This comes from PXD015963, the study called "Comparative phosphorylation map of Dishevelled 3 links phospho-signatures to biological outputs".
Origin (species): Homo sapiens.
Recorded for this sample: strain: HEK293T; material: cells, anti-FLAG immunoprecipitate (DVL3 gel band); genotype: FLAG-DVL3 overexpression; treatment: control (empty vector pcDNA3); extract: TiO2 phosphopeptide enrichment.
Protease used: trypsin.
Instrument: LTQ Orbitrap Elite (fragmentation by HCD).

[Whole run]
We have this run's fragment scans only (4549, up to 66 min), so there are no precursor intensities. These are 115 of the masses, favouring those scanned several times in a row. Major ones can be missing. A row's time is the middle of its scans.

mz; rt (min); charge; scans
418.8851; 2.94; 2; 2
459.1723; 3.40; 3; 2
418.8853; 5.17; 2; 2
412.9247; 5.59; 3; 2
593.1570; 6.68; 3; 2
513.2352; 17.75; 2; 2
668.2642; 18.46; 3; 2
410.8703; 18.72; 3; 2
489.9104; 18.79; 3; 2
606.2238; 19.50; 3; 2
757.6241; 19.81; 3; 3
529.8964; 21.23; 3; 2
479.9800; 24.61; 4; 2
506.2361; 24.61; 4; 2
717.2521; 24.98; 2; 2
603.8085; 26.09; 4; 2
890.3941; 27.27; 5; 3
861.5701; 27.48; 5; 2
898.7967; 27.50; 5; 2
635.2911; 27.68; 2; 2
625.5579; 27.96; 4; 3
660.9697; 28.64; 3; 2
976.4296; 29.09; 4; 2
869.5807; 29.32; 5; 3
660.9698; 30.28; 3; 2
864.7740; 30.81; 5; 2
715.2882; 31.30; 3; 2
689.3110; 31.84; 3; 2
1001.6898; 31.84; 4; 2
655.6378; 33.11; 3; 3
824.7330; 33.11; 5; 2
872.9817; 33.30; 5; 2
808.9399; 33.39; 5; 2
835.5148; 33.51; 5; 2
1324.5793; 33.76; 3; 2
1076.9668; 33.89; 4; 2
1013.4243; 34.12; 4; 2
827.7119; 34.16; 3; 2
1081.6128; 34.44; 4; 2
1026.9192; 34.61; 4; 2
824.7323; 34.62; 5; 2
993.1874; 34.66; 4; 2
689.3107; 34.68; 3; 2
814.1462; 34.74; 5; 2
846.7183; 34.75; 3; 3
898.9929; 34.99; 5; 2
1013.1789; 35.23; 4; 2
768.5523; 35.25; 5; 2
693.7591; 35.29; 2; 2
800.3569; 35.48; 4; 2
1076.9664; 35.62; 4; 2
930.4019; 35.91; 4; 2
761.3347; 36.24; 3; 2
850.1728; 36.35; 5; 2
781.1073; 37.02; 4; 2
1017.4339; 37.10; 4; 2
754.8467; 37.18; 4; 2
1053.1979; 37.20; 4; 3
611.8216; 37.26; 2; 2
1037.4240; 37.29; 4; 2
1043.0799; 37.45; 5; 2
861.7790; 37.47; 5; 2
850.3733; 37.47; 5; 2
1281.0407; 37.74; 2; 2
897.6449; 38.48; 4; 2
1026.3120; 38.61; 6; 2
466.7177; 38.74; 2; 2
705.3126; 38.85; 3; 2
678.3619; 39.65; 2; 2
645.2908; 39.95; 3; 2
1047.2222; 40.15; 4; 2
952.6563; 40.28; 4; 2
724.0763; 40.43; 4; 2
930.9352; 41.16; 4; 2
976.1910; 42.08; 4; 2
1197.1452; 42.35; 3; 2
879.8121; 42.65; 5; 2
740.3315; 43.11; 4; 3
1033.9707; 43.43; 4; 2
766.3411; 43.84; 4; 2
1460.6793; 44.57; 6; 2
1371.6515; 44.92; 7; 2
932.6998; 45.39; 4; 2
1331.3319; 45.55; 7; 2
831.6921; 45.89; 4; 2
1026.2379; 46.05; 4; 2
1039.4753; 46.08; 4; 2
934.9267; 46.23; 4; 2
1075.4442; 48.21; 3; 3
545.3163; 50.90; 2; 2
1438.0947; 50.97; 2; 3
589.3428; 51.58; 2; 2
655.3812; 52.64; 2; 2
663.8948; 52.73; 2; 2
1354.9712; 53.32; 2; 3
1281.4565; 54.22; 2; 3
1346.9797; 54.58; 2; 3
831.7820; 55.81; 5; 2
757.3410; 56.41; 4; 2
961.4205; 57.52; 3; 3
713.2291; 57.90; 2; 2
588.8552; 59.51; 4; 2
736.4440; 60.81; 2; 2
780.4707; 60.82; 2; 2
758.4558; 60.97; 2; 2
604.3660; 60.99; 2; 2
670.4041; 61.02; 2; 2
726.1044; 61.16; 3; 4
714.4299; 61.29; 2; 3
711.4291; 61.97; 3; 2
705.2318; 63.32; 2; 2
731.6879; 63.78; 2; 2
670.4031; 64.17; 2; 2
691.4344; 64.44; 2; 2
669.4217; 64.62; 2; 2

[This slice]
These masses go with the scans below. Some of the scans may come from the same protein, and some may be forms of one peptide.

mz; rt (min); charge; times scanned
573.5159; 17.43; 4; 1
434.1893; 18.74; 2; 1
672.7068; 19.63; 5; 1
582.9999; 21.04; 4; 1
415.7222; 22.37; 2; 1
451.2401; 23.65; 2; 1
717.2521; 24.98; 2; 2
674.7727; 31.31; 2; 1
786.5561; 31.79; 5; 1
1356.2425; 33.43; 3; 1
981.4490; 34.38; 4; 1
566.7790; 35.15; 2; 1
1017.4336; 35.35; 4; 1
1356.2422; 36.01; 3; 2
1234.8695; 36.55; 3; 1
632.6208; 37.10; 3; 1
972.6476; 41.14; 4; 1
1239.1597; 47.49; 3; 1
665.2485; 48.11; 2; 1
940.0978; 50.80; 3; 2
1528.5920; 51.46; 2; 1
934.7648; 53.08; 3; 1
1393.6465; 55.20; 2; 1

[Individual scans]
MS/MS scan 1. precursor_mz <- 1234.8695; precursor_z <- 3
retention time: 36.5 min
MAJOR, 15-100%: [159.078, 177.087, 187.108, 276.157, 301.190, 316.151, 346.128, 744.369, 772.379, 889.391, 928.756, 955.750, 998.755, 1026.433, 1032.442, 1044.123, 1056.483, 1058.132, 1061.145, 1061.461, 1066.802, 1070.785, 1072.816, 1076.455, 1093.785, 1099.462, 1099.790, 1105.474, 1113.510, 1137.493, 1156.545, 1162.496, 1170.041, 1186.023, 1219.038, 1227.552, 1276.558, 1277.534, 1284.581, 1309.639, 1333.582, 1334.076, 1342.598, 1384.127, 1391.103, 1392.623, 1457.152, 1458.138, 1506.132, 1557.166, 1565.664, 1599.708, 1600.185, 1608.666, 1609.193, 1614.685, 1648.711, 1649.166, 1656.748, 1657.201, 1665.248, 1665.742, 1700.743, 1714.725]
Peaks accounted for: 159.078 -> b2, 177.087 -> y2, 187.108 -> internal VS, 276.157 -> y3, 316.151 -> internal DSL, 346.128 -> internal DTE, 744.369 -> b8, 772.379 -> b15++, 1032.442 -> b21-NH3++, 1056.483 -> b22-H3PO4++, 1105.474 -> b22++, 1113.510 -> b23-H3PO4++, 1162.496 -> b23++, 1170.041 -> b24-H3PO4++, 1219.038 -> b24++, 1227.552 -> b25-H3PO4++, 1276.558 -> b25++, 1284.581 -> b26-H3PO4++, 1309.639 -> b13, 1333.582 -> b26++, 1334.076 -> y26-H3PO4++, 1391.103 -> b27++, 1392.623 -> b28-H3PO4++, 1457.152 -> b29-H3PO4++, 1506.132 -> b29++, 1648.711 -> b32-H2O++, 1649.166 -> b32-NH3++, 1665.248 -> b33-H3PO4++, 1665.742 -> b33-H3PO4++ isotope
Peptide call: TGGIGDSRPPSFHPHAGGGS(+79.97)QENLDNDTETDSLVSA (prob. 90%)
Source protein: Segment polarity protein dishevelled homolog DVL-3 (DVL3, Q92997)

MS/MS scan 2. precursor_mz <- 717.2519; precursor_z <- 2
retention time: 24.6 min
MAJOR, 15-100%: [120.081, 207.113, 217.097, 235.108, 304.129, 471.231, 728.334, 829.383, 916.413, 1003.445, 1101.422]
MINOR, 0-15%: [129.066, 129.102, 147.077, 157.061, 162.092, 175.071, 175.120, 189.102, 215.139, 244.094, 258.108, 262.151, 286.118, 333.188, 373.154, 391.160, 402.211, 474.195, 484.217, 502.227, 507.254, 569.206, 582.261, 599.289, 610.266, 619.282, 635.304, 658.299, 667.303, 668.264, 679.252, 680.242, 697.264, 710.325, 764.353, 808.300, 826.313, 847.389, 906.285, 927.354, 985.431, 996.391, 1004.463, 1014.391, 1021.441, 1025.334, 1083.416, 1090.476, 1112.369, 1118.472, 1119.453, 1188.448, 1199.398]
Peaks accounted for: 120.081 -> immonium F, 147.077 -> internal SS-CO, 157.061 -> internal SS-H2O, 175.071 -> internal SS, 175.120 -> y1, 207.113 -> a2, 217.097 -> b2-H2O, 235.108 -> b2, 258.108 -> internal EQ, 262.151 -> y2, 304.129 -> b3-H2O, 333.188 -> y3, 391.160 -> b4-H2O, 402.211 -> y4-H3PO4, 569.206 -> y5-H3PO4, 668.264 -> prec-H3PO4++, 697.264 -> y6-H3PO4, 826.313 -> y7-H3PO4, 906.285 -> y7-H2O, 927.354 -> y8-H3PO4, 1014.391 -> y9-H3PO4, 1025.334 -> y8, 1101.422 -> y10-H3PO4, 1112.369 -> y9, 1188.448 -> y11-H3PO4, 1199.398 -> y10
Peptide call: FSSSTEQS(+79.97)S(+79.97)ASR (prob. 98%)
Source protein: Segment polarity protein dishevelled homolog DVL-3 (DVL3, Q92997) (or a close relative)

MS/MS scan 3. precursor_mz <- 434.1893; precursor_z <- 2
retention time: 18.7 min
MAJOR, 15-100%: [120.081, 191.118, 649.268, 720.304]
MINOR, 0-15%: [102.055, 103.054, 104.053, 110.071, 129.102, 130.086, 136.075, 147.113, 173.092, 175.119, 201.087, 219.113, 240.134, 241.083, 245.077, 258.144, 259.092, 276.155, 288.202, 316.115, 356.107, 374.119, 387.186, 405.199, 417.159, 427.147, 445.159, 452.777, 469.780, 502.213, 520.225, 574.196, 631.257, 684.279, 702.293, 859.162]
Peaks accounted for: 102.055 -> immonium E, 120.081 -> immonium F, 129.102 -> y1-H2O, 130.086 -> y1-NH3, 147.113 -> y1, 173.092 -> internal AE-CO, 191.118 -> a2, 201.087 -> internal AE, 219.113 -> b2, 241.083 -> internal EE-H2O, 245.077 -> internal ED, 258.144 -> y2-H2O, 259.092 -> internal EE, 276.155 -> y2, 316.115 -> internal AED, 356.107 -> internal EDE-H2O, 374.119 -> internal EDE, 387.186 -> y3-H2O, 405.199 -> y3, 445.159 -> internal AEDE, 502.213 -> y4-H2O, 520.225 -> y4, 631.257 -> y5-H2O, 649.268 -> y5, 702.293 -> y6-H2O, 720.304 -> y6
Peptide call: FAEDEEK (prob. 99%)
Source protein: Nucleolar MIF4G domain-containing protein 1 (NOM1, Q5C9Z4)

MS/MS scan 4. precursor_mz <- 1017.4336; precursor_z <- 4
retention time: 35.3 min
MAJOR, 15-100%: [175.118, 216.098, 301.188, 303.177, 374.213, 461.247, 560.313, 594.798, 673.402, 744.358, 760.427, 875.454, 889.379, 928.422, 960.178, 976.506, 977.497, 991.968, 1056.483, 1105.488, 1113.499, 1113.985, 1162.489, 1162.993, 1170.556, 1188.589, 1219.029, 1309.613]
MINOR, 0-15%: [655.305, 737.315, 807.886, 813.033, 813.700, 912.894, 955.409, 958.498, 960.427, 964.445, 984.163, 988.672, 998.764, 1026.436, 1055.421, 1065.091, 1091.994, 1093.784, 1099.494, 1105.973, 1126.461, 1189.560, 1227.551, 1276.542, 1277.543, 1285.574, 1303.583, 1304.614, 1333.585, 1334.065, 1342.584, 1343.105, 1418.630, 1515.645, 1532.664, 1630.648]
Against scan 1, the neutral mass is about 364.12 Da heavier. Recurring here: scan 1's b8, b13, b22++, b23++, b24++, b25++ and b26++.
Peaks accounted for: 175.118 -> y1, 216.098 -> b3, 303.177 -> y2, 374.213 -> y3, 461.247 -> y4, 560.313 -> y5, 594.798 -> y11-H3PO4++, 655.305 -> b13++, 673.402 -> y6, 737.315 -> b22+++, 744.358 -> b8, 760.427 -> y7, 807.886 -> b16++, 813.033 -> b24+++, 875.454 -> y8, 889.379 -> b26+++, 958.498 -> y9-H2O, 976.506 -> y9, 991.968 -> b21-H3PO4++, 1056.483 -> b22-H3PO4++, 1105.488 -> b22++, 1113.499 -> b23-H3PO4++, 1162.489 -> b23++, 1162.993 -> b23++ isotope, 1188.589 -> y11-H3PO4, 1219.029 -> b24++, 1227.551 -> b25-H3PO4++, 1276.542 -> b25++, 1309.613 -> b13, 1333.585 -> b26++, 1515.645 -> y13, 1532.664 -> y14-H3PO4, 1630.648 -> y14
Peptide call: TGGIGDSRPPSFHPHAGGGS(+79.97)QENLDNDT(+79.97)ETDSLVSAQR (prob. 95%)
Source protein: Segment polarity protein dishevelled homolog DVL-3 (DVL3, Q92997)

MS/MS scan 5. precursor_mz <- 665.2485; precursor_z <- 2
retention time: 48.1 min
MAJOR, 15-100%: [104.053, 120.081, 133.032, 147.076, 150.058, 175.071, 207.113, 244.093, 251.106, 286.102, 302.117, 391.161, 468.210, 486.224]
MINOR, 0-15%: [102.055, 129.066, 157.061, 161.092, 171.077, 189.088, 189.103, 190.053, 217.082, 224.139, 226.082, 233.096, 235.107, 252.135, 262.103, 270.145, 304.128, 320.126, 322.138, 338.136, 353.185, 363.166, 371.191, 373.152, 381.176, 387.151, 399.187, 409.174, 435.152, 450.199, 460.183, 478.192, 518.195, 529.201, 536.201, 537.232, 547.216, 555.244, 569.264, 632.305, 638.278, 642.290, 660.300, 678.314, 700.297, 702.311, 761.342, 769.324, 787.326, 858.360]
Peaks accounted for: 104.053 -> immonium M, 120.081 -> immonium F, 147.076 -> a2, 150.058 -> y1, 157.061 -> b2-H2O, 161.092 -> internal ST-CO, 171.077 -> internal ST-H2O, 175.071 -> b2, 189.088 -> internal ST, 207.113 -> internal SF-CO, 233.096 -> y2-H2O, 235.107 -> internal SF, 244.093 -> b3-H2O, 251.106 -> y2, 262.103 -> b3, 304.128 -> internal SSF-H2O, 320.126 -> y3-H2O, 322.138 -> internal SSF, 338.136 -> y3, 381.176 -> a4, 391.161 -> b4-H2O, 409.174 -> b4, 435.152 -> y4-H2O, 478.192 -> b5-H2O, 536.201 -> y5-H3PO4, 678.314 -> b7-H2O
Peptide call: SSSFSSIT(+79.97)DSTM (prob. 35%) or SSSFSS(+79.97)ITDSTM (prob. 30%) or SSSFSSITDS(+79.97)TM (prob. 15%) or SSSFS(+79.97)SITDSTM (prob. 5%)
Source protein: Segment polarity protein dishevelled homolog DVL-3 (DVL3, Q92997)

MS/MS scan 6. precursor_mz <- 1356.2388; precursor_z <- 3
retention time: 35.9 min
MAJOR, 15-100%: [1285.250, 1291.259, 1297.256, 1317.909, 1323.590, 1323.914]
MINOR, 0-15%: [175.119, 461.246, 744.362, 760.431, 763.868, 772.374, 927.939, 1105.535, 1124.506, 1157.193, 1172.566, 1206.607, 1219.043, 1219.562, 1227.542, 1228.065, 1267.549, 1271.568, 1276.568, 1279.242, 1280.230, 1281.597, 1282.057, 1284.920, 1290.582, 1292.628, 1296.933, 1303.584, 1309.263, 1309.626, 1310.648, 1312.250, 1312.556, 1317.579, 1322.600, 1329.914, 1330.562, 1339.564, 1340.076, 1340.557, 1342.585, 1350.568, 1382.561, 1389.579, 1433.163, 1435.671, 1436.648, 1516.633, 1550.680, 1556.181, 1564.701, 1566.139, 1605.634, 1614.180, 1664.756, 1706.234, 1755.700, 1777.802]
The same neutral mass as scan 4, at another charge. The peaks in common include that scan's b8, b13, b24++, y1, y4 and y7.
Peaks accounted for: 175.119 -> y1, 461.246 -> y4, 744.362 -> b8, 760.431 -> y7, 772.374 -> b15++, 927.939 -> b20-H3PO4++, 1172.566 -> b12, 1219.043 -> b24++, 1267.549 -> b25-H2O++, 1309.626 -> b13, 1323.590 -> prec-H3PO4+++, 1330.562 -> y25-H3PO4++, 1350.568 -> prec-NH3+++, 1382.561 -> b27-NH3++
Peptide call: TGGIGDSRPPSFHPHAGGGS(+79.97)QENLDNDT(+79.97)ETDSLVSAQR (prob. 60%) or TGGIGDSRPPSFHPHAGGGS(+79.97)QENLDNDTET(+79.97)DSLVSAQR (prob. 20%)
Source protein: Segment polarity protein dishevelled homolog DVL-3 (DVL3, Q92997), if the peptide is right

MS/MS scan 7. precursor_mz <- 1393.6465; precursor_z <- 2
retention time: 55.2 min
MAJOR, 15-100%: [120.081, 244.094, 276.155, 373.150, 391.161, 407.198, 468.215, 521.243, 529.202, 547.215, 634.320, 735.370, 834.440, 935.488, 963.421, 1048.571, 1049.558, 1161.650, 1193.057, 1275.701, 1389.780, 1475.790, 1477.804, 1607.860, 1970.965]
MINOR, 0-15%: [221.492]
Peaks accounted for: 120.081 -> immonium F, 244.094 -> b3-H2O, 276.155 -> y2, 391.161 -> b4-H2O, 407.198 -> y3, 521.243 -> y4, 634.320 -> y5, 735.370 -> y6, 834.440 -> y7, 935.488 -> y8, 1048.571 -> y9, 1161.650 -> y10, 1275.701 -> y11
Peptide call: SSSFSSITDS(+79.97)TMSLNIITVTLNMEK (prob. 20%) or SSSFSS(+79.97)ITDSTMSLNIITVTLNMEK (prob. 15%) or SSSFSSIT(+79.97)DSTMSLNIITVTLNMEK (prob. 10%) or SSS(+79.97)FSSITDSTMSLNIITVTLNMEK (prob. 10%)
Source protein: Segment polarity protein dishevelled homolog DVL-3 (DVL3, Q92997), if the peptide is right

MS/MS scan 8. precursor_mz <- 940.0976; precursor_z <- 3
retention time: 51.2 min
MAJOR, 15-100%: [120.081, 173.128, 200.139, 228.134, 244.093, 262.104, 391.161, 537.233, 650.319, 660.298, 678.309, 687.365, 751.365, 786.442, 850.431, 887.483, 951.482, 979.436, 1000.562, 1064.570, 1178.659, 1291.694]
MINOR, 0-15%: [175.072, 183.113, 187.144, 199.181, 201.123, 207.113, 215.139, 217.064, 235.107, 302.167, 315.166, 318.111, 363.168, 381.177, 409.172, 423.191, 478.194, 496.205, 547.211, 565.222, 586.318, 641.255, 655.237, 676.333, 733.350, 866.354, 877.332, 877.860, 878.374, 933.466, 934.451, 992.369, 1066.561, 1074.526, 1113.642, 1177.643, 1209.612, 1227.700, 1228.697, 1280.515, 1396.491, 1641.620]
Peaks accounted for: 120.081 -> immonium F, 173.128 -> internal SL-CO, 175.072 -> b2, 183.113 -> internal SL-H2O, 187.144 -> internal IT-CO, 200.139 -> internal LN-CO, 201.123 -> internal SL, 207.113 -> internal SF-CO, 215.139 -> internal IT, 228.134 -> internal LN, 235.107 -> internal SF, 244.093 -> b3-H2O, 262.104 -> b3, 315.166 -> internal SLN, 381.177 -> a4, 391.161 -> b4-H2O, 409.172 -> b4, 423.191 -> y3, 478.194 -> b5-H2O, 496.205 -> b5, 537.233 -> y4, 565.222 -> b6-H3PO4, 586.318 -> y5-CH4SO, 650.319 -> y5, 678.309 -> b7-H3PO4, 687.365 -> y6-CH4SO, 733.350 -> y6-H2O, 751.365 -> y6, 850.431 -> y7, 877.332 -> b8, 887.483 -> y8-CH4SO, 933.466 -> y8-H2O, 934.451 -> y8-NH3, 951.482 -> y8, 992.369 -> b9, 1000.562 -> y9-CH4SO, 1064.570 -> y9, 1177.643 -> y10, 1227.700 -> y11-CH4SO, 1228.697 -> y11-CH4SO isotope, 1291.694 -> y11, 1396.491 -> b13-H2O, 1641.620 -> b15
Peptide call: SSSFSS(+79.97)ITDSTM(+15.99)SLNIITVTLNM(+15.99)EK (prob. 35%) or SSSFSSIT(+79.97)DSTM(+15.99)SLNIITVTLNM(+15.99)EK (prob. 25%) or SSSFSSITDS(+79.97)TM(+15.99)SLNIITVTLNM(+15.99)EK (prob. 15%) or SSSFSSITDST(+79.97)M(+15.99)SLNIITVTLNM(+15.99)EK (prob. 10%)
Source protein: Segment polarity protein dishevelled homolog DVL-3 (DVL3, Q92997)

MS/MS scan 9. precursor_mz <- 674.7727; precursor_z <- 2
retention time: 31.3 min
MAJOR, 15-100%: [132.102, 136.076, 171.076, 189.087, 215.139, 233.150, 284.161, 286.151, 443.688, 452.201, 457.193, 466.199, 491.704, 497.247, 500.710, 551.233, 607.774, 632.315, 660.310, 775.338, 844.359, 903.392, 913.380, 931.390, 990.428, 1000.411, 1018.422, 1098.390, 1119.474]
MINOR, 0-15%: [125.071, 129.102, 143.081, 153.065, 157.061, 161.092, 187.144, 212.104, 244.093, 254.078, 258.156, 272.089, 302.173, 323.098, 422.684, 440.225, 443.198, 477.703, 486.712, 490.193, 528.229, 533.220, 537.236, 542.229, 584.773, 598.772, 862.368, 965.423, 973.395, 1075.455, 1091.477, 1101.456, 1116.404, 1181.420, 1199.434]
Peaks accounted for: 132.102 -> y1, 136.076 -> immonium Y, 161.092 -> internal ST-CO, 171.076 -> internal ST-H2O, 189.087 -> internal ST, 212.104 -> internal PGG, 215.139 -> y2-H2O, 233.150 -> y2, 258.156 -> a2, 286.151 -> b2, 302.173 -> y3-H2O, 422.684 -> b8-H3PO4++, 440.225 -> b4, 466.199 -> b9-H3PO4++, 490.193 -> internal PGGYD, 497.247 -> b5, 632.315 -> a6, 660.310 -> b6, 775.338 -> b7, 844.359 -> b8-H3PO4, 931.390 -> b9-H3PO4, 965.423 -> y10-H3PO4, 1018.422 -> b10-H3PO4, 1098.390 -> b10-H2O, 1116.404 -> b10, 1119.474 -> b11-H3PO4, 1199.434 -> b11-H2O
Peptide call: REPGGYDS(+79.97)SSTL (prob. 55%) or REPGGYDSS(+79.97)STL (prob. 45%)
Source protein: Segment polarity protein dishevelled homolog DVL-3 (DVL3, Q92997)

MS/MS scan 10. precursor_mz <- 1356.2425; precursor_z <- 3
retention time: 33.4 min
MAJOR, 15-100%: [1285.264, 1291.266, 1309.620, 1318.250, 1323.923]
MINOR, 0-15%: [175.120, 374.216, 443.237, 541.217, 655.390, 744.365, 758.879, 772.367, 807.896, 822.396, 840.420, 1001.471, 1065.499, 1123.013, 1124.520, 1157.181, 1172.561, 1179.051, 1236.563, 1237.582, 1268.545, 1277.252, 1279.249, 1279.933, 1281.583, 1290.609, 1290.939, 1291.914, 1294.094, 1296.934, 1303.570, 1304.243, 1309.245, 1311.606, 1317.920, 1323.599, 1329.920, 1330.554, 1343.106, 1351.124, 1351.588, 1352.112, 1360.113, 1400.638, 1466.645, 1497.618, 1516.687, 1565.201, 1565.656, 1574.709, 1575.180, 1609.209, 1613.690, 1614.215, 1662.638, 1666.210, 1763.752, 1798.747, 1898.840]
Same neutral mass as scan 4, in a different charge state, but 2 min earlier. A modification may sit on another residue here, which would move the fragments between the two sites. Recurring here: that scan's b8, b13, b16++, y1 and y3.
Peaks accounted for: 175.120 -> y1, 374.216 -> y3, 443.237 -> y4-H3PO4, 541.217 -> y4, 655.390 -> y6-H3PO4, 744.365 -> b8, 772.367 -> b15++, 807.896 -> b16++, 822.396 -> y7-H3PO4, 1065.499 -> b22++, 1172.561 -> b12, 1179.051 -> b24++, 1236.563 -> b25++, 1268.545 -> y11-H3PO4, 1309.620 -> b13, 1323.599 -> prec-H3PO4+++, 1330.554 -> y25-H3PO4++, 1351.124 -> b27++, 1497.618 -> y13-H3PO4, 1516.687 -> b30++, 1565.201 -> b31-H2O++, 1565.656 -> b31-NH3++, 1613.690 -> y29++, 1763.752 -> b34++
Peptide call: TGGIGDSRPPSFHPHAGGGSQENLDNDTETDS(+79.97)LVS(+79.97)AQR (prob. 70%) or TGGIGDSRPPSFHPHAGGGSQENLDNDTET(+79.97)DSLVS(+79.97)AQR (prob. 10%) or TGGIGDSRPPSFHPHAGGGSQENLDNDT(+79.97)ETDSLVS(+79.97)AQR (prob. 10%)
Source protein: Segment polarity protein dishevelled homolog DVL-3 (DVL3, Q92997)

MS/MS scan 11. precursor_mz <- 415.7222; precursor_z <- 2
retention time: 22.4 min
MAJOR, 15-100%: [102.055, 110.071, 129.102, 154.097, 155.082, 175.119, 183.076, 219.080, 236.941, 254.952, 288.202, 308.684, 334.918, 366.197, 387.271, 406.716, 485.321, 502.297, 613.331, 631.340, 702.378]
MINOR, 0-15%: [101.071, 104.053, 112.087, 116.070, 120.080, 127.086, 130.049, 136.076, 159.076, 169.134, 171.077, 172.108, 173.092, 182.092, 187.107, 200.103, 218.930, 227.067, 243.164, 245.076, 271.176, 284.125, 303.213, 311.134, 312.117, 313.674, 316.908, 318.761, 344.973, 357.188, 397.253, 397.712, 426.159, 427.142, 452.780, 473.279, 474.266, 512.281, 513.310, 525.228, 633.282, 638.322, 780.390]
Peaks accounted for: 101.071 -> a1, 102.055 -> immonium E, 112.087 -> immonium R-NH3, 172.108 -> a2, 175.119 -> y1, 182.092 -> b2-H2O, 183.076 -> b2-NH3, 200.103 -> b2, 227.067 -> internal ED-H2O, 245.076 -> internal ED, 271.176 -> y2-NH3, 288.202 -> y2, 311.134 -> b3-H2O, 312.117 -> b3-NH3, 387.271 -> y3, 406.716 -> prec-H2O++, 426.159 -> b4-H2O, 427.142 -> b4-NH3, 502.297 -> y4, 525.228 -> b5-H2O, 613.331 -> y5-H2O, 631.340 -> y5, 702.378 -> y6
Peptide call: QAEDVIR (prob. 98%)
Source protein: Dermokine (DMKN, Q6E0U4)

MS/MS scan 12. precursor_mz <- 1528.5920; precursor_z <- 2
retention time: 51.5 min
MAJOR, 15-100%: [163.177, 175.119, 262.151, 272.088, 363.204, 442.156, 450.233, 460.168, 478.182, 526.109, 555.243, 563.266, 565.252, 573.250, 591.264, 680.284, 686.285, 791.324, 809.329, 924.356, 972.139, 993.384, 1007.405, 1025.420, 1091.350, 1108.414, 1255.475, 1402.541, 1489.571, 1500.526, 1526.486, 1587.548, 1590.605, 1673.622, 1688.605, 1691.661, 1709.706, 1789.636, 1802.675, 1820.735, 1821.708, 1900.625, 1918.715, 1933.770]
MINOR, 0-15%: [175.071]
Peaks accounted for: 175.071 -> a2, 175.119 -> y1, 262.151 -> y2, 272.088 -> b3-H2O, 363.204 -> y3, 450.233 -> y4, 460.168 -> b5-H2O, 478.182 -> b5, 563.266 -> a6, 565.252 -> y5, 573.250 -> b6-H2O, 591.264 -> b6, 680.284 -> y6, 791.324 -> b8-H2O, 809.329 -> b8, 924.356 -> y8, 993.384 -> y9-H3PO4, 1007.405 -> b10-H2O, 1025.420 -> b10, 1091.350 -> y9, 1108.414 -> y10-H3PO4, 1255.475 -> y11-H3PO4, 1402.541 -> y12-H3PO4, 1489.571 -> y13-H3PO4, 1500.526 -> y12, 1587.548 -> y13, 1590.605 -> y14-H3PO4, 1688.605 -> y14, 1691.661 -> y15-H3PO4, 1789.636 -> y15, 1820.735 -> y16-H3PO4, 1918.715 -> y16, 1933.770 -> y17-H3PO4
Peptide call: DSSSTLMSSELETTSFFDS(+79.97)DEDDSTSR (prob. 99%)
Source protein: Segment polarity protein dishevelled homolog DVL-3 (DVL3, Q92997)

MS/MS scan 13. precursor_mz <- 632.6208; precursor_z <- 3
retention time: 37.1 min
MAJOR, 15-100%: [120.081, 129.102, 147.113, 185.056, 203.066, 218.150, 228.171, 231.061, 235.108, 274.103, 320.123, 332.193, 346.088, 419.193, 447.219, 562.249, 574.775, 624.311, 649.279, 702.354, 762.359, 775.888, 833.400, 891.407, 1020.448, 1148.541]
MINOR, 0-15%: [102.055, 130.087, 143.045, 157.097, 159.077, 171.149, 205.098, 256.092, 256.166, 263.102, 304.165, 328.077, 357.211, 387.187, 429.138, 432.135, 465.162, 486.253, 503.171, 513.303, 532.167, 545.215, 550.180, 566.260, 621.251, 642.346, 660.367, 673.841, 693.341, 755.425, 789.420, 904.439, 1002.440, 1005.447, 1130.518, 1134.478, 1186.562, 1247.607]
Peaks accounted for: 102.055 -> immonium E, 120.081 -> immonium F, 129.102 -> y1-H2O, 130.087 -> y1-NH3, 147.113 -> y1, 157.097 -> internal GV, 203.066 -> a2, 205.098 -> internal FG, 218.150 -> y2, 228.171 -> internal VK, 231.061 -> b2, 235.108 -> internal DF-CO, 256.166 -> internal GVV, 263.102 -> internal DF, 304.165 -> internal FGV, 320.123 -> internal DFG, 328.077 -> b3-H2O, 332.193 -> y3, 346.088 -> b3, 357.211 -> internal VKE, 387.187 -> internal KEE, 419.193 -> internal DFGV, 432.135 -> internal SDDN, 447.219 -> y4, 486.253 -> internal VKEE, 532.167 -> b5-H2O, 545.215 -> y5-NH3, 550.180 -> b5, 562.249 -> y5, 566.260 -> y10-NH3++, 574.775 -> y10++, 624.311 -> y11++, 649.279 -> y6, 673.841 -> y12++, 693.341 -> y13-H2O++, 702.354 -> y13++, 762.359 -> y7, 775.888 -> y14++, 833.400 -> y15++, 891.407 -> y8, 1002.440 -> y9-H2O, 1005.447 -> b9, 1020.448 -> y9, 1148.541 -> y10, 1247.607 -> y11
Peptide call: DDDFGVVKEEISDDNAK (prob. 99%)
Source protein: Segment polarity protein dishevelled homolog DVL-3 (DVL3, Q92997)

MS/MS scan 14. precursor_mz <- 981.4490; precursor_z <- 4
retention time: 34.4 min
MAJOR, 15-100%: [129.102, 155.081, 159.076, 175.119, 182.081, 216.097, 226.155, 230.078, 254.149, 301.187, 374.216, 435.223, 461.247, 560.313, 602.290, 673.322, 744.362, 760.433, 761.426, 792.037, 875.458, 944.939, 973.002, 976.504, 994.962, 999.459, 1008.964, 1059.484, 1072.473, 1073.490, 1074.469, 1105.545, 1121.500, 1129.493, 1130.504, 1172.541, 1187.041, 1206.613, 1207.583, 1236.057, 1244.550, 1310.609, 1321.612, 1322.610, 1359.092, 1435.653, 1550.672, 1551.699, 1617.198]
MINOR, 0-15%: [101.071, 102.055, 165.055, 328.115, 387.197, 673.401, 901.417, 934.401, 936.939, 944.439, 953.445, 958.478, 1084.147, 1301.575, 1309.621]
Compared with scan 4, the neutral mass is about 143.94 Da lighter. The peaks in common include scan 4's y1, y3, y4, y5, y6, y7, y8 and y9.
Peaks accounted for: 101.071 -> immonium Q, 102.055 -> immonium E, 159.076 -> b2, 175.119 -> y1, 216.097 -> b3, 230.078 -> internal DN, 374.216 -> y3, 461.247 -> y4, 560.313 -> y5, 673.401 -> y6, 744.362 -> b8, 760.433 -> y7, 875.458 -> y8, 901.417 -> b19++, 944.939 -> b20++, 958.478 -> y9-H2O, 976.504 -> y9, 1008.964 -> b21++, 1073.490 -> b22++, 1084.147 -> b32+++, 1105.545 -> y10, 1121.500 -> b23-H2O++, 1130.504 -> b23++, 1187.041 -> b24++, 1206.613 -> y11, 1236.057 -> b25-NH3++, 1244.550 -> b25++, 1301.575 -> b26++, 1309.621 -> b13, 1321.612 -> y12, 1322.610 -> y12 isotope, 1359.092 -> b27++, 1435.653 -> y13, 1550.672 -> y14, 1617.198 -> b32-NH3++
Peptide call: TGGIGDSRPPSFHP(+15.99)HAGGGSQENLDNDTETDSLVSAQR (prob. 55%) or TGGIGDSRP(+15.99)PSFHPHAGGGSQENLDNDTETDSLVSAQR (prob. 5%) or TGGIGDSRPP(+15.99)SFHPHAGGGSQENLDNDTETDSLVSAQR (prob. 5%)
Source protein: Segment polarity protein dishevelled homolog DVL-3 (DVL3, Q92997), if the peptide is right

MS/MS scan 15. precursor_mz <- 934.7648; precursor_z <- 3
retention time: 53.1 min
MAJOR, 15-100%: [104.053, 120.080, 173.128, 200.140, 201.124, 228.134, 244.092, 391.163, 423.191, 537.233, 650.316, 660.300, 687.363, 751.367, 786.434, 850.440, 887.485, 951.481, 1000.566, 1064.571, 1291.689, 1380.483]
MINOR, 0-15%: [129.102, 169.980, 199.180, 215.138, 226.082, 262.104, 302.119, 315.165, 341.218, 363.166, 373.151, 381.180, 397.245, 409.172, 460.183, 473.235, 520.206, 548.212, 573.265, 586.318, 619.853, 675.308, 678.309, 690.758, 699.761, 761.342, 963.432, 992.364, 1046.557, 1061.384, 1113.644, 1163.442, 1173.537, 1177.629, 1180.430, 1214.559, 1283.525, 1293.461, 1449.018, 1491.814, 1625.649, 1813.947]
Peaks accounted for: 104.053 -> immonium M, 120.080 -> immonium F, 129.102 -> y1-H2O, 173.128 -> internal SL-CO, 200.140 -> internal LN-CO, 201.124 -> internal SL, 215.138 -> internal IT, 228.134 -> internal LN, 244.092 -> b3-H2O, 262.104 -> b3, 315.165 -> internal SLN, 341.218 -> internal LNI, 381.180 -> a4, 391.163 -> b4-H2O, 409.172 -> b4, 423.191 -> y3, 473.235 -> y4-CH4SO, 520.206 -> y4-NH3, 537.233 -> y4, 586.318 -> y5-CH4SO, 650.316 -> y5, 678.309 -> b7-H3PO4, 687.363 -> y6-CH4SO, 751.367 -> y6, 786.434 -> y7-CH4SO, 850.440 -> y7, 887.485 -> y8-CH4SO, 951.481 -> y8, 992.364 -> b9, 1000.566 -> y9-CH4SO, 1046.557 -> y9-H2O, 1061.384 -> b10-H2O, 1064.571 -> y9, 1180.430 -> b11, 1291.689 -> y11, 1293.461 -> b12-H2O, 1380.483 -> b13-H2O, 1491.814 -> y13, 1625.649 -> b15
Peptide call: SSSFSS(+79.97)ITDSTMSLNIITVTLNM(+15.99)EK (prob. 55%) or SSSFS(+79.97)SITDSTMSLNIITVTLNM(+15.99)EK (prob. 20%) or SSSFSSIT(+79.97)DSTMSLNIITVTLNM(+15.99)EK (prob. 15%)
Source protein: Segment polarity protein dishevelled homolog DVL-3 (DVL3, Q92997)

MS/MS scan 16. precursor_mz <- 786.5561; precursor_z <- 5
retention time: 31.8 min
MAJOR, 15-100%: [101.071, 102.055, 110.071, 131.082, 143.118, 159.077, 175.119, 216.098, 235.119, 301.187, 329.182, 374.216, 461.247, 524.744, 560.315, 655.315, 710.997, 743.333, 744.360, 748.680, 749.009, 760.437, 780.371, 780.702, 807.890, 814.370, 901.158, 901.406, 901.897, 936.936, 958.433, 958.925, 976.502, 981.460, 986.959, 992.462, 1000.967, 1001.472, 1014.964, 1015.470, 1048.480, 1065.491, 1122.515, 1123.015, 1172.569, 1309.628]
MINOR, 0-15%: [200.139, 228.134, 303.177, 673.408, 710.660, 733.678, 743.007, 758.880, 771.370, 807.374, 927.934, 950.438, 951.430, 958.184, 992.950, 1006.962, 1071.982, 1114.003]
Peaks accounted for: 101.071 -> immonium Q, 102.055 -> immonium E, 175.119 -> y1, 303.177 -> y2, 461.247 -> y4, 744.360 -> y7-NH3
Peptide call: DDDAVFPETAQQDFQLSSGSPPEM(+15.99)VQMISQATASQR as its M+1 isotope (prob. 30%) or GQASSAVSDRGHRGSSGSQASDSEGHSENSDTQSVSGHGK as its M+1 isotope (prob. 15%) or M(+15.99)QSFREQSSYHGNQQSYPQEVHGSSRLEEFSPR (prob. 10%)

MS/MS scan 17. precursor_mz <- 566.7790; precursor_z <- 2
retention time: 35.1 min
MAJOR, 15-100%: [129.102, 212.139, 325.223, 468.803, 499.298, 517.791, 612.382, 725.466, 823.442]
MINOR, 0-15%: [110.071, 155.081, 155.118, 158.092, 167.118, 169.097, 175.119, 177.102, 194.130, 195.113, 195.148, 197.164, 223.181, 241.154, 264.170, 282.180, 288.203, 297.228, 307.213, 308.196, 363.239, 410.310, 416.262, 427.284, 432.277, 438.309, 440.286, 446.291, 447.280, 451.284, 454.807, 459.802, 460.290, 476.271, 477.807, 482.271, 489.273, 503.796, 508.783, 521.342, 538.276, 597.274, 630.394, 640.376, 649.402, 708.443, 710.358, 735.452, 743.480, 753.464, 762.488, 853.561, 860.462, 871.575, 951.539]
Peaks accounted for: 158.092 -> y1-NH3, 175.119 -> y1, 212.139 -> b2-H3PO4, 288.203 -> y2, 325.223 -> b3-H3PO4, 363.239 -> y6-H3PO4++, 416.262 -> y3, 427.284 -> y7-H3PO4++, 438.309 -> b4-H3PO4, 476.271 -> y7++, 499.298 -> y4-H3PO4, 517.791 -> prec-H3PO4++, 597.274 -> y4, 612.382 -> y5-H3PO4, 710.358 -> y5, 725.466 -> y6-H3PO4, 823.442 -> y6, 853.561 -> y7-H3PO4, 860.462 -> b7-H3PO4, 951.539 -> y7
Peptide call: T(+79.97)KLIT(+79.97)QLR (prob. 99%)
Source protein: Golgin subfamily A member 4 (GOLGA4, Q13439)

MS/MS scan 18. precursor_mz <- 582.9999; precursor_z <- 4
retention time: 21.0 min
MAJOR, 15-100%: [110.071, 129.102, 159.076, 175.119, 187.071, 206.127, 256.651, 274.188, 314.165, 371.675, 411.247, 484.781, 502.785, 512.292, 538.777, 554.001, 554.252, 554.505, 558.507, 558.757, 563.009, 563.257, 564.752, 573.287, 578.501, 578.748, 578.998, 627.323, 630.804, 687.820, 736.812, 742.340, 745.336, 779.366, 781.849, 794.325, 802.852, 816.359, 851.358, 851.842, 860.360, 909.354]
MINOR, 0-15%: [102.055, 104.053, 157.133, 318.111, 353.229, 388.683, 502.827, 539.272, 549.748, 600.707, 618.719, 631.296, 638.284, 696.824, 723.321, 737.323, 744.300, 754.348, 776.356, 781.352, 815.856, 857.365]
Peaks accounted for: 102.055 -> immonium E, 110.071 -> immonium H, 175.119 -> y1, 206.127 -> y3++, 256.651 -> y4++, 274.188 -> y2, 314.165 -> y5++, 353.229 -> b3, 371.675 -> y6++, 411.247 -> y3, 512.292 -> y4, 538.777 -> b9++, 558.507 -> prec-H3PO4++++, 558.757 -> prec-H3PO4++++ isotope, 573.287 -> b10-H3PO4++, 578.501 -> prec-H2O++++, 578.748 -> prec-NH3++++, 578.998 -> prec-NH3++++ isotope, 618.719 -> y10-NH3++, 627.323 -> y5, 630.804 -> b11-H3PO4++, 687.820 -> b12-H3PO4++, 736.812 -> b12++, 742.340 -> y6, 745.336 -> b13-H3PO4++, 794.325 -> b13++, 802.852 -> b14-H3PO4++, 851.842 -> b14++, 857.365 -> y7, 860.360 -> b15-H3PO4++, 909.354 -> b15++
Peptide call: VPRPPEREDS(+79.97)DNDDDTHVR (prob. 99%)
Source protein: Insulin receptor substrate 4 (IRS4, O14654)

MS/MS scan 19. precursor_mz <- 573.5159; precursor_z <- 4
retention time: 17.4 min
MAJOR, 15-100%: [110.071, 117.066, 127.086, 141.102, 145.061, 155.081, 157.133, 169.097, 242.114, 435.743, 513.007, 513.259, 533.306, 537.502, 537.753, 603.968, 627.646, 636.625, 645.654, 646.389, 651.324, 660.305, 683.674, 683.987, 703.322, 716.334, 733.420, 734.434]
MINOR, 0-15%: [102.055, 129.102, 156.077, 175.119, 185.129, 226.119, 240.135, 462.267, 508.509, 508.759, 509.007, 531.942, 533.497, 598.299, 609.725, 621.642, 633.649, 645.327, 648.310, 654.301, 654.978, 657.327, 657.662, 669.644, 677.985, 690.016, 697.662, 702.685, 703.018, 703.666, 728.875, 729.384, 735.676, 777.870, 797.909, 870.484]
Peaks accounted for: 102.055 -> immonium E, 110.071 -> immonium H, 117.066 -> a2, 145.061 -> b2, 175.119 -> y1, 226.119 -> internal GPA, 240.135 -> internal PAA, 242.114 -> b3, 435.743 -> y8++, 462.267 -> y4, 533.306 -> y5, 537.502 -> y19++++, 537.753 -> y19++++ isotope, 636.625 -> y16+++, 646.389 -> y6, 660.305 -> y17+++, 683.987 -> y18+++, 716.334 -> y19+++, 728.875 -> y13-H3PO4++, 733.420 -> y7, 777.870 -> y13++, 870.484 -> y8
Peptide call: SGPAASEHS(+79.97)HRSHHSLASSLR (prob. 55%) or SGPAASEHSHRS(+79.97)HHSLASSLR (prob. 40%)
Source protein: Segment polarity protein dishevelled homolog DVL-3 (DVL3, Q92997)

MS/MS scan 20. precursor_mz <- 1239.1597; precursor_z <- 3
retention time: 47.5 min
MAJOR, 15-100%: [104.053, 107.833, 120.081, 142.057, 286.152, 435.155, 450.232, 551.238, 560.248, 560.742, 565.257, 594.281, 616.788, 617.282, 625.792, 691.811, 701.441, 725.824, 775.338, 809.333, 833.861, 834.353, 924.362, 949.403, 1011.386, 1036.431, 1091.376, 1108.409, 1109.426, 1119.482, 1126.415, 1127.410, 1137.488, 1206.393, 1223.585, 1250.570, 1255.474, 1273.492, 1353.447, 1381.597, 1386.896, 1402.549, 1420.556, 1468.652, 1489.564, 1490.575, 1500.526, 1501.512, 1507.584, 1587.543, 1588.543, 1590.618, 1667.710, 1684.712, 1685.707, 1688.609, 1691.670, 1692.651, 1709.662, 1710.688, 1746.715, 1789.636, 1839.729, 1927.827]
Compared with scan 12, this peptide measures about 659.29 Da heavier. The peaks in common include that scan's y4, y5, y8, y12, y13, y14 and y15. Shifted by that mass: that scan's b5 to 1137.488 (b11 here), b6 to 1250.570 (b12 here), b10 to 1684.712 (b16 here).
Peaks accounted for: 104.053 -> immonium M, 120.081 -> immonium F, 286.152 -> b2, 435.155 -> internal MSSE, 450.232 -> y4, 560.248 -> b11-H2O++, 565.257 -> y5, 616.788 -> b12-H2O++, 617.282 -> b12-NH3++, 625.792 -> b12++, 725.824 -> b14-H2O++, 775.338 -> b7, 809.333 -> y7, 833.861 -> b16-H2O++, 834.353 -> b16-NH3++, 924.362 -> y8, 949.403 -> b9, 1036.431 -> b10, 1108.409 -> y10-H3PO4, 1119.482 -> b11-H2O, 1137.488 -> b11, 1206.393 -> y10, 1250.570 -> b12, 1255.474 -> y11-H3PO4, 1353.447 -> y11, 1381.597 -> b13, 1402.549 -> y12-H3PO4, 1468.652 -> b14, 1489.564 -> y13-H3PO4, 1500.526 -> y12, 1587.543 -> y13, 1588.543 -> y13 isotope, 1590.618 -> y14-H3PO4, 1667.710 -> b16-NH3, 1684.712 -> b16, 1685.707 -> b16 isotope, 1688.609 -> y14, 1691.670 -> y15-H3PO4, 1789.636 -> y15
Peptide call: REPGGYDSSSTLMSSELETTSFFDS(+79.97)DEDDSTSR (prob. 60%) or REPGGYDSSSTLMSSELETTS(+79.97)FFDSDEDDSTSR (prob. 20%) or REPGGYDSSSTLMSSELETT(+79.97)SFFDSDEDDSTSR (prob. 10%)
Source protein: Segment polarity protein dishevelled homolog DVL-3 (DVL3, Q92997)

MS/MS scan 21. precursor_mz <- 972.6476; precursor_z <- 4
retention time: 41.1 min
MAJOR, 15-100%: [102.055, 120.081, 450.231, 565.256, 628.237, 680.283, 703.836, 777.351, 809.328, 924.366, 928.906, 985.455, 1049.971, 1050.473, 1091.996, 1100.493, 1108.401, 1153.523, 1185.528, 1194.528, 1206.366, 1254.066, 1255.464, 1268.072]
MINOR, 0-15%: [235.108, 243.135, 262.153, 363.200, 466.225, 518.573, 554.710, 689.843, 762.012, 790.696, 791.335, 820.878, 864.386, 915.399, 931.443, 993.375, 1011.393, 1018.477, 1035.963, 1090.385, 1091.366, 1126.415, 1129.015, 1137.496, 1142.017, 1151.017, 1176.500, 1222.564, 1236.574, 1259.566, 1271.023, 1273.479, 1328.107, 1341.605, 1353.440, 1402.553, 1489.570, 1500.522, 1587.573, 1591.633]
Against scan 12, this peptide measures about 831.39 Da heavier. The peaks in common include that scan's y3, y4, y5, y6, y8, y9, y12 and y13.
Peaks accounted for: 102.055 -> immonium E, 120.081 -> immonium F, 235.108 -> internal SF, 243.135 -> internal EL, 262.153 -> y2, 363.200 -> y3, 450.231 -> y4, 466.225 -> b8++, 518.573 -> b14+++, 554.710 -> y10-H3PO4++, 565.256 -> y5, 628.237 -> y11-H3PO4++, 680.283 -> y6, 703.836 -> b13++, 777.351 -> b14++, 809.328 -> y7, 820.878 -> b15++, 864.386 -> b16++, 924.366 -> y8, 928.906 -> b17++, 931.443 -> b8, 985.455 -> b18++, 993.375 -> y9-H3PO4, 1018.477 -> b9, 1049.971 -> b19++, 1050.473 -> b19++ isotope, 1091.366 -> y9, 1091.996 -> b20-NH3++, 1100.493 -> b20++, 1108.401 -> y10-H3PO4, 1142.017 -> b21-H2O++, 1151.017 -> b21++, 1185.528 -> b22-H2O++, 1194.528 -> b22++, 1206.366 -> y10, 1255.464 -> y11-H3PO4, 1259.566 -> b23-NH3++, 1268.072 -> b23++, 1341.605 -> b24++, 1353.440 -> y11, 1402.553 -> y12-H3PO4, 1489.570 -> y13-H3PO4, 1500.522 -> y12, 1587.573 -> y13
Peptide call: RREPGGYDSSSTLM(+15.99)SSELETTSFFDS(+79.97)DEDDSTSR (prob. 99%)
Source protein: Segment polarity protein dishevelled homolog DVL-3 (DVL3, Q92997)

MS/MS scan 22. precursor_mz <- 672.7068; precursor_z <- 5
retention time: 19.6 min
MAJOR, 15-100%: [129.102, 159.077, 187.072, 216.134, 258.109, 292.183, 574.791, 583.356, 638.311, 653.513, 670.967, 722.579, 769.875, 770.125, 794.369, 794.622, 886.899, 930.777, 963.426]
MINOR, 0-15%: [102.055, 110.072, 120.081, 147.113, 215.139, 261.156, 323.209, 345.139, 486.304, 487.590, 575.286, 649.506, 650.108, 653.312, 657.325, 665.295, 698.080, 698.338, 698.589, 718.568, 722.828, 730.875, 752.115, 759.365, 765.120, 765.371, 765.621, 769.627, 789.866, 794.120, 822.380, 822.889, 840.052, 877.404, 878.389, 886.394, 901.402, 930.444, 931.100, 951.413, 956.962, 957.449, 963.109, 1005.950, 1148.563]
Peaks accounted for: 102.055 -> immonium E, 110.072 -> immonium H, 120.081 -> immonium F, 129.102 -> y1-H2O, 147.113 -> y1, 159.077 -> a2, 187.072 -> b2, 216.134 -> internal SK, 258.109 -> b3, 261.156 -> y2, 292.183 -> y5++, 323.209 -> internal PPK, 345.139 -> b4, 486.304 -> y4, 487.590 -> y13+++, 574.791 -> y10++, 583.356 -> y5, 657.325 -> b7, 670.967 -> y19+++, 730.875 -> y13++, 901.402 -> b20-H3PO4++, 956.962 -> y19-H3PO4++, 963.109 -> y28+++, 1005.950 -> y19++, 1148.563 -> y10
Peptide call: DAASKPSGEGSFSKPGDGGS(+79.97)PSKPSDHEPPKNK (prob. 90%)
Source protein: Insulin receptor substrate 4 (IRS4, O14654)

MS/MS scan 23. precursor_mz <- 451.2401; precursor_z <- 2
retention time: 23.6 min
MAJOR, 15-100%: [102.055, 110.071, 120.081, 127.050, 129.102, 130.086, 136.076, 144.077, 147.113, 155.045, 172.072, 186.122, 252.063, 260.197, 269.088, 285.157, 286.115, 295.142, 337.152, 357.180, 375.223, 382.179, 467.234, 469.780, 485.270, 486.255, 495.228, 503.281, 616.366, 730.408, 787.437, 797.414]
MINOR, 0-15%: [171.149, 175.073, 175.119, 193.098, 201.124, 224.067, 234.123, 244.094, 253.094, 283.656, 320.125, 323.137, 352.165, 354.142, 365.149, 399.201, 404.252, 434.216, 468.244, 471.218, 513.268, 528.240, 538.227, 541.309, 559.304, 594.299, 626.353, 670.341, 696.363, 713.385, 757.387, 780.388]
Peaks accounted for: 129.102 -> y1-H2O, 130.086 -> y1-NH3, 144.077 -> a2, 147.113 -> y1, 155.045 -> b2-NH3, 172.072 -> b2, 244.094 -> internal QD, 260.197 -> y2, 269.088 -> b3-NH3, 285.157 -> internal GNL, 286.115 -> b3, 357.180 -> internal LQD, 375.223 -> y3, 399.201 -> b4, 471.218 -> internal NLQD, 485.270 -> y4-H2O, 486.255 -> y4-NH3, 503.281 -> y4, 616.366 -> y5, 713.385 -> y6-NH3, 730.408 -> y6, 787.437 -> y7
Peptide call: NGNLQDLK (prob. 99%)
Source protein: Cold shock domain-containing protein E1 (CSDE1, O75534)

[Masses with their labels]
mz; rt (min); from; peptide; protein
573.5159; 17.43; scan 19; SGPAASEHS(+79.97)HRSHHSLASSLR (site uncertain); DVL3
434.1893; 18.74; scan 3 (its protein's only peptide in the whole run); FAEDEEK; NOM1 (rests on one peptide)
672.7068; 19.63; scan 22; DAASKPSGEGSFSKPGDGGS(+79.97)PSKPSDHEPPKNK; IRS4
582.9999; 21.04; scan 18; VPRPPEREDS(+79.97)DNDDDTHVR; IRS4
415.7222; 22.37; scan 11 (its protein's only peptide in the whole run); QAEDVIR; DMKN (rests on one peptide)
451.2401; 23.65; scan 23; NGNLQDLK; CSDE1
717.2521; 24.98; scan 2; FSSSTEQS(+79.97)S(+79.97)ASR; DVL3 (or a close relative)
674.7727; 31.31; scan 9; REPGGYDS(+79.97)SSTL (site uncertain); DVL3
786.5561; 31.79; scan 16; DDDAVFPETAQQDFQLSSGSPPEM(+15.99)VQMISQATASQR as its M+1 isotope (only a guess); -
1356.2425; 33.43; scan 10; TGGIGDSRPPSFHPHAGGGSQENLDNDTETDS(+79.97)LVS(+79.97)AQR (site uncertain); DVL3
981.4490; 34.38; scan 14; TGGIGDSRPPSFHP(+15.99)HAGGGSQENLDNDTETDSLVSAQR (uncertain); DVL3, if the peptide is right
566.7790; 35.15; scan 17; T(+79.97)KLIT(+79.97)QLR; GOLGA4
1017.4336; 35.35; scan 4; TGGIGDSRPPSFHPHAGGGS(+79.97)QENLDNDT(+79.97)ETDSLVSAQR; DVL3
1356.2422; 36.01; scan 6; TGGIGDSRPPSFHPHAGGGS(+79.97)QENLDNDT(+79.97)ETDSLVSAQR (uncertain); DVL3, if the peptide is right
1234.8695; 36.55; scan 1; TGGIGDSRPPSFHPHAGGGS(+79.97)QENLDNDTETDSLVSA; DVL3
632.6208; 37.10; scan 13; DDDFGVVKEEISDDNAK; DVL3
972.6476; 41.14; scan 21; RREPGGYDSSSTLM(+15.99)SSELETTSFFDS(+79.97)DEDDSTSR; DVL3
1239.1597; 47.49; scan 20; REPGGYDSSSTLMSSELETTSFFDS(+79.97)DEDDSTSR (site uncertain); DVL3
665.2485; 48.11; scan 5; SSSFSSIT(+79.97)DSTM (site uncertain); DVL3
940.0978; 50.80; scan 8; SSSFSS(+79.97)ITDSTM(+15.99)SLNIITVTLNM(+15.99)EK (site uncertain); DVL3
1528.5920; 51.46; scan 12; DSSSTLMSSELETTSFFDS(+79.97)DEDDSTSR; DVL3
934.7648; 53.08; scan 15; SSSFSS(+79.97)ITDSTMSLNIITVTLNM(+15.99)EK (site uncertain); DVL3
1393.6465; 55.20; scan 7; SSSFSSITDS(+79.97)TMSLNIITVTLNMEK (only a guess); DVL3, if the peptide is right

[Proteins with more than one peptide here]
- Scans 1, 2, 4, 5, 8, 9, 10, 12, 13, 15, 19, 20 and 21: 11 peptides of Segment polarity protein dishevelled homolog DVL-3 (DVL3, Q92997). These scans cover residues 50-66, 106-143, 167-212, 232-256 and 625-645 of its 716 residues. 1 of the peptides could also come from a close relative. Scans 6, 7 and 14 may belong here too.
- Scans 18 and 22: 2 peptides of Insulin receptor substrate 4 (IRS4, O14654). These scans cover residues 853-885 and 1222-1240 of its 1257 residues.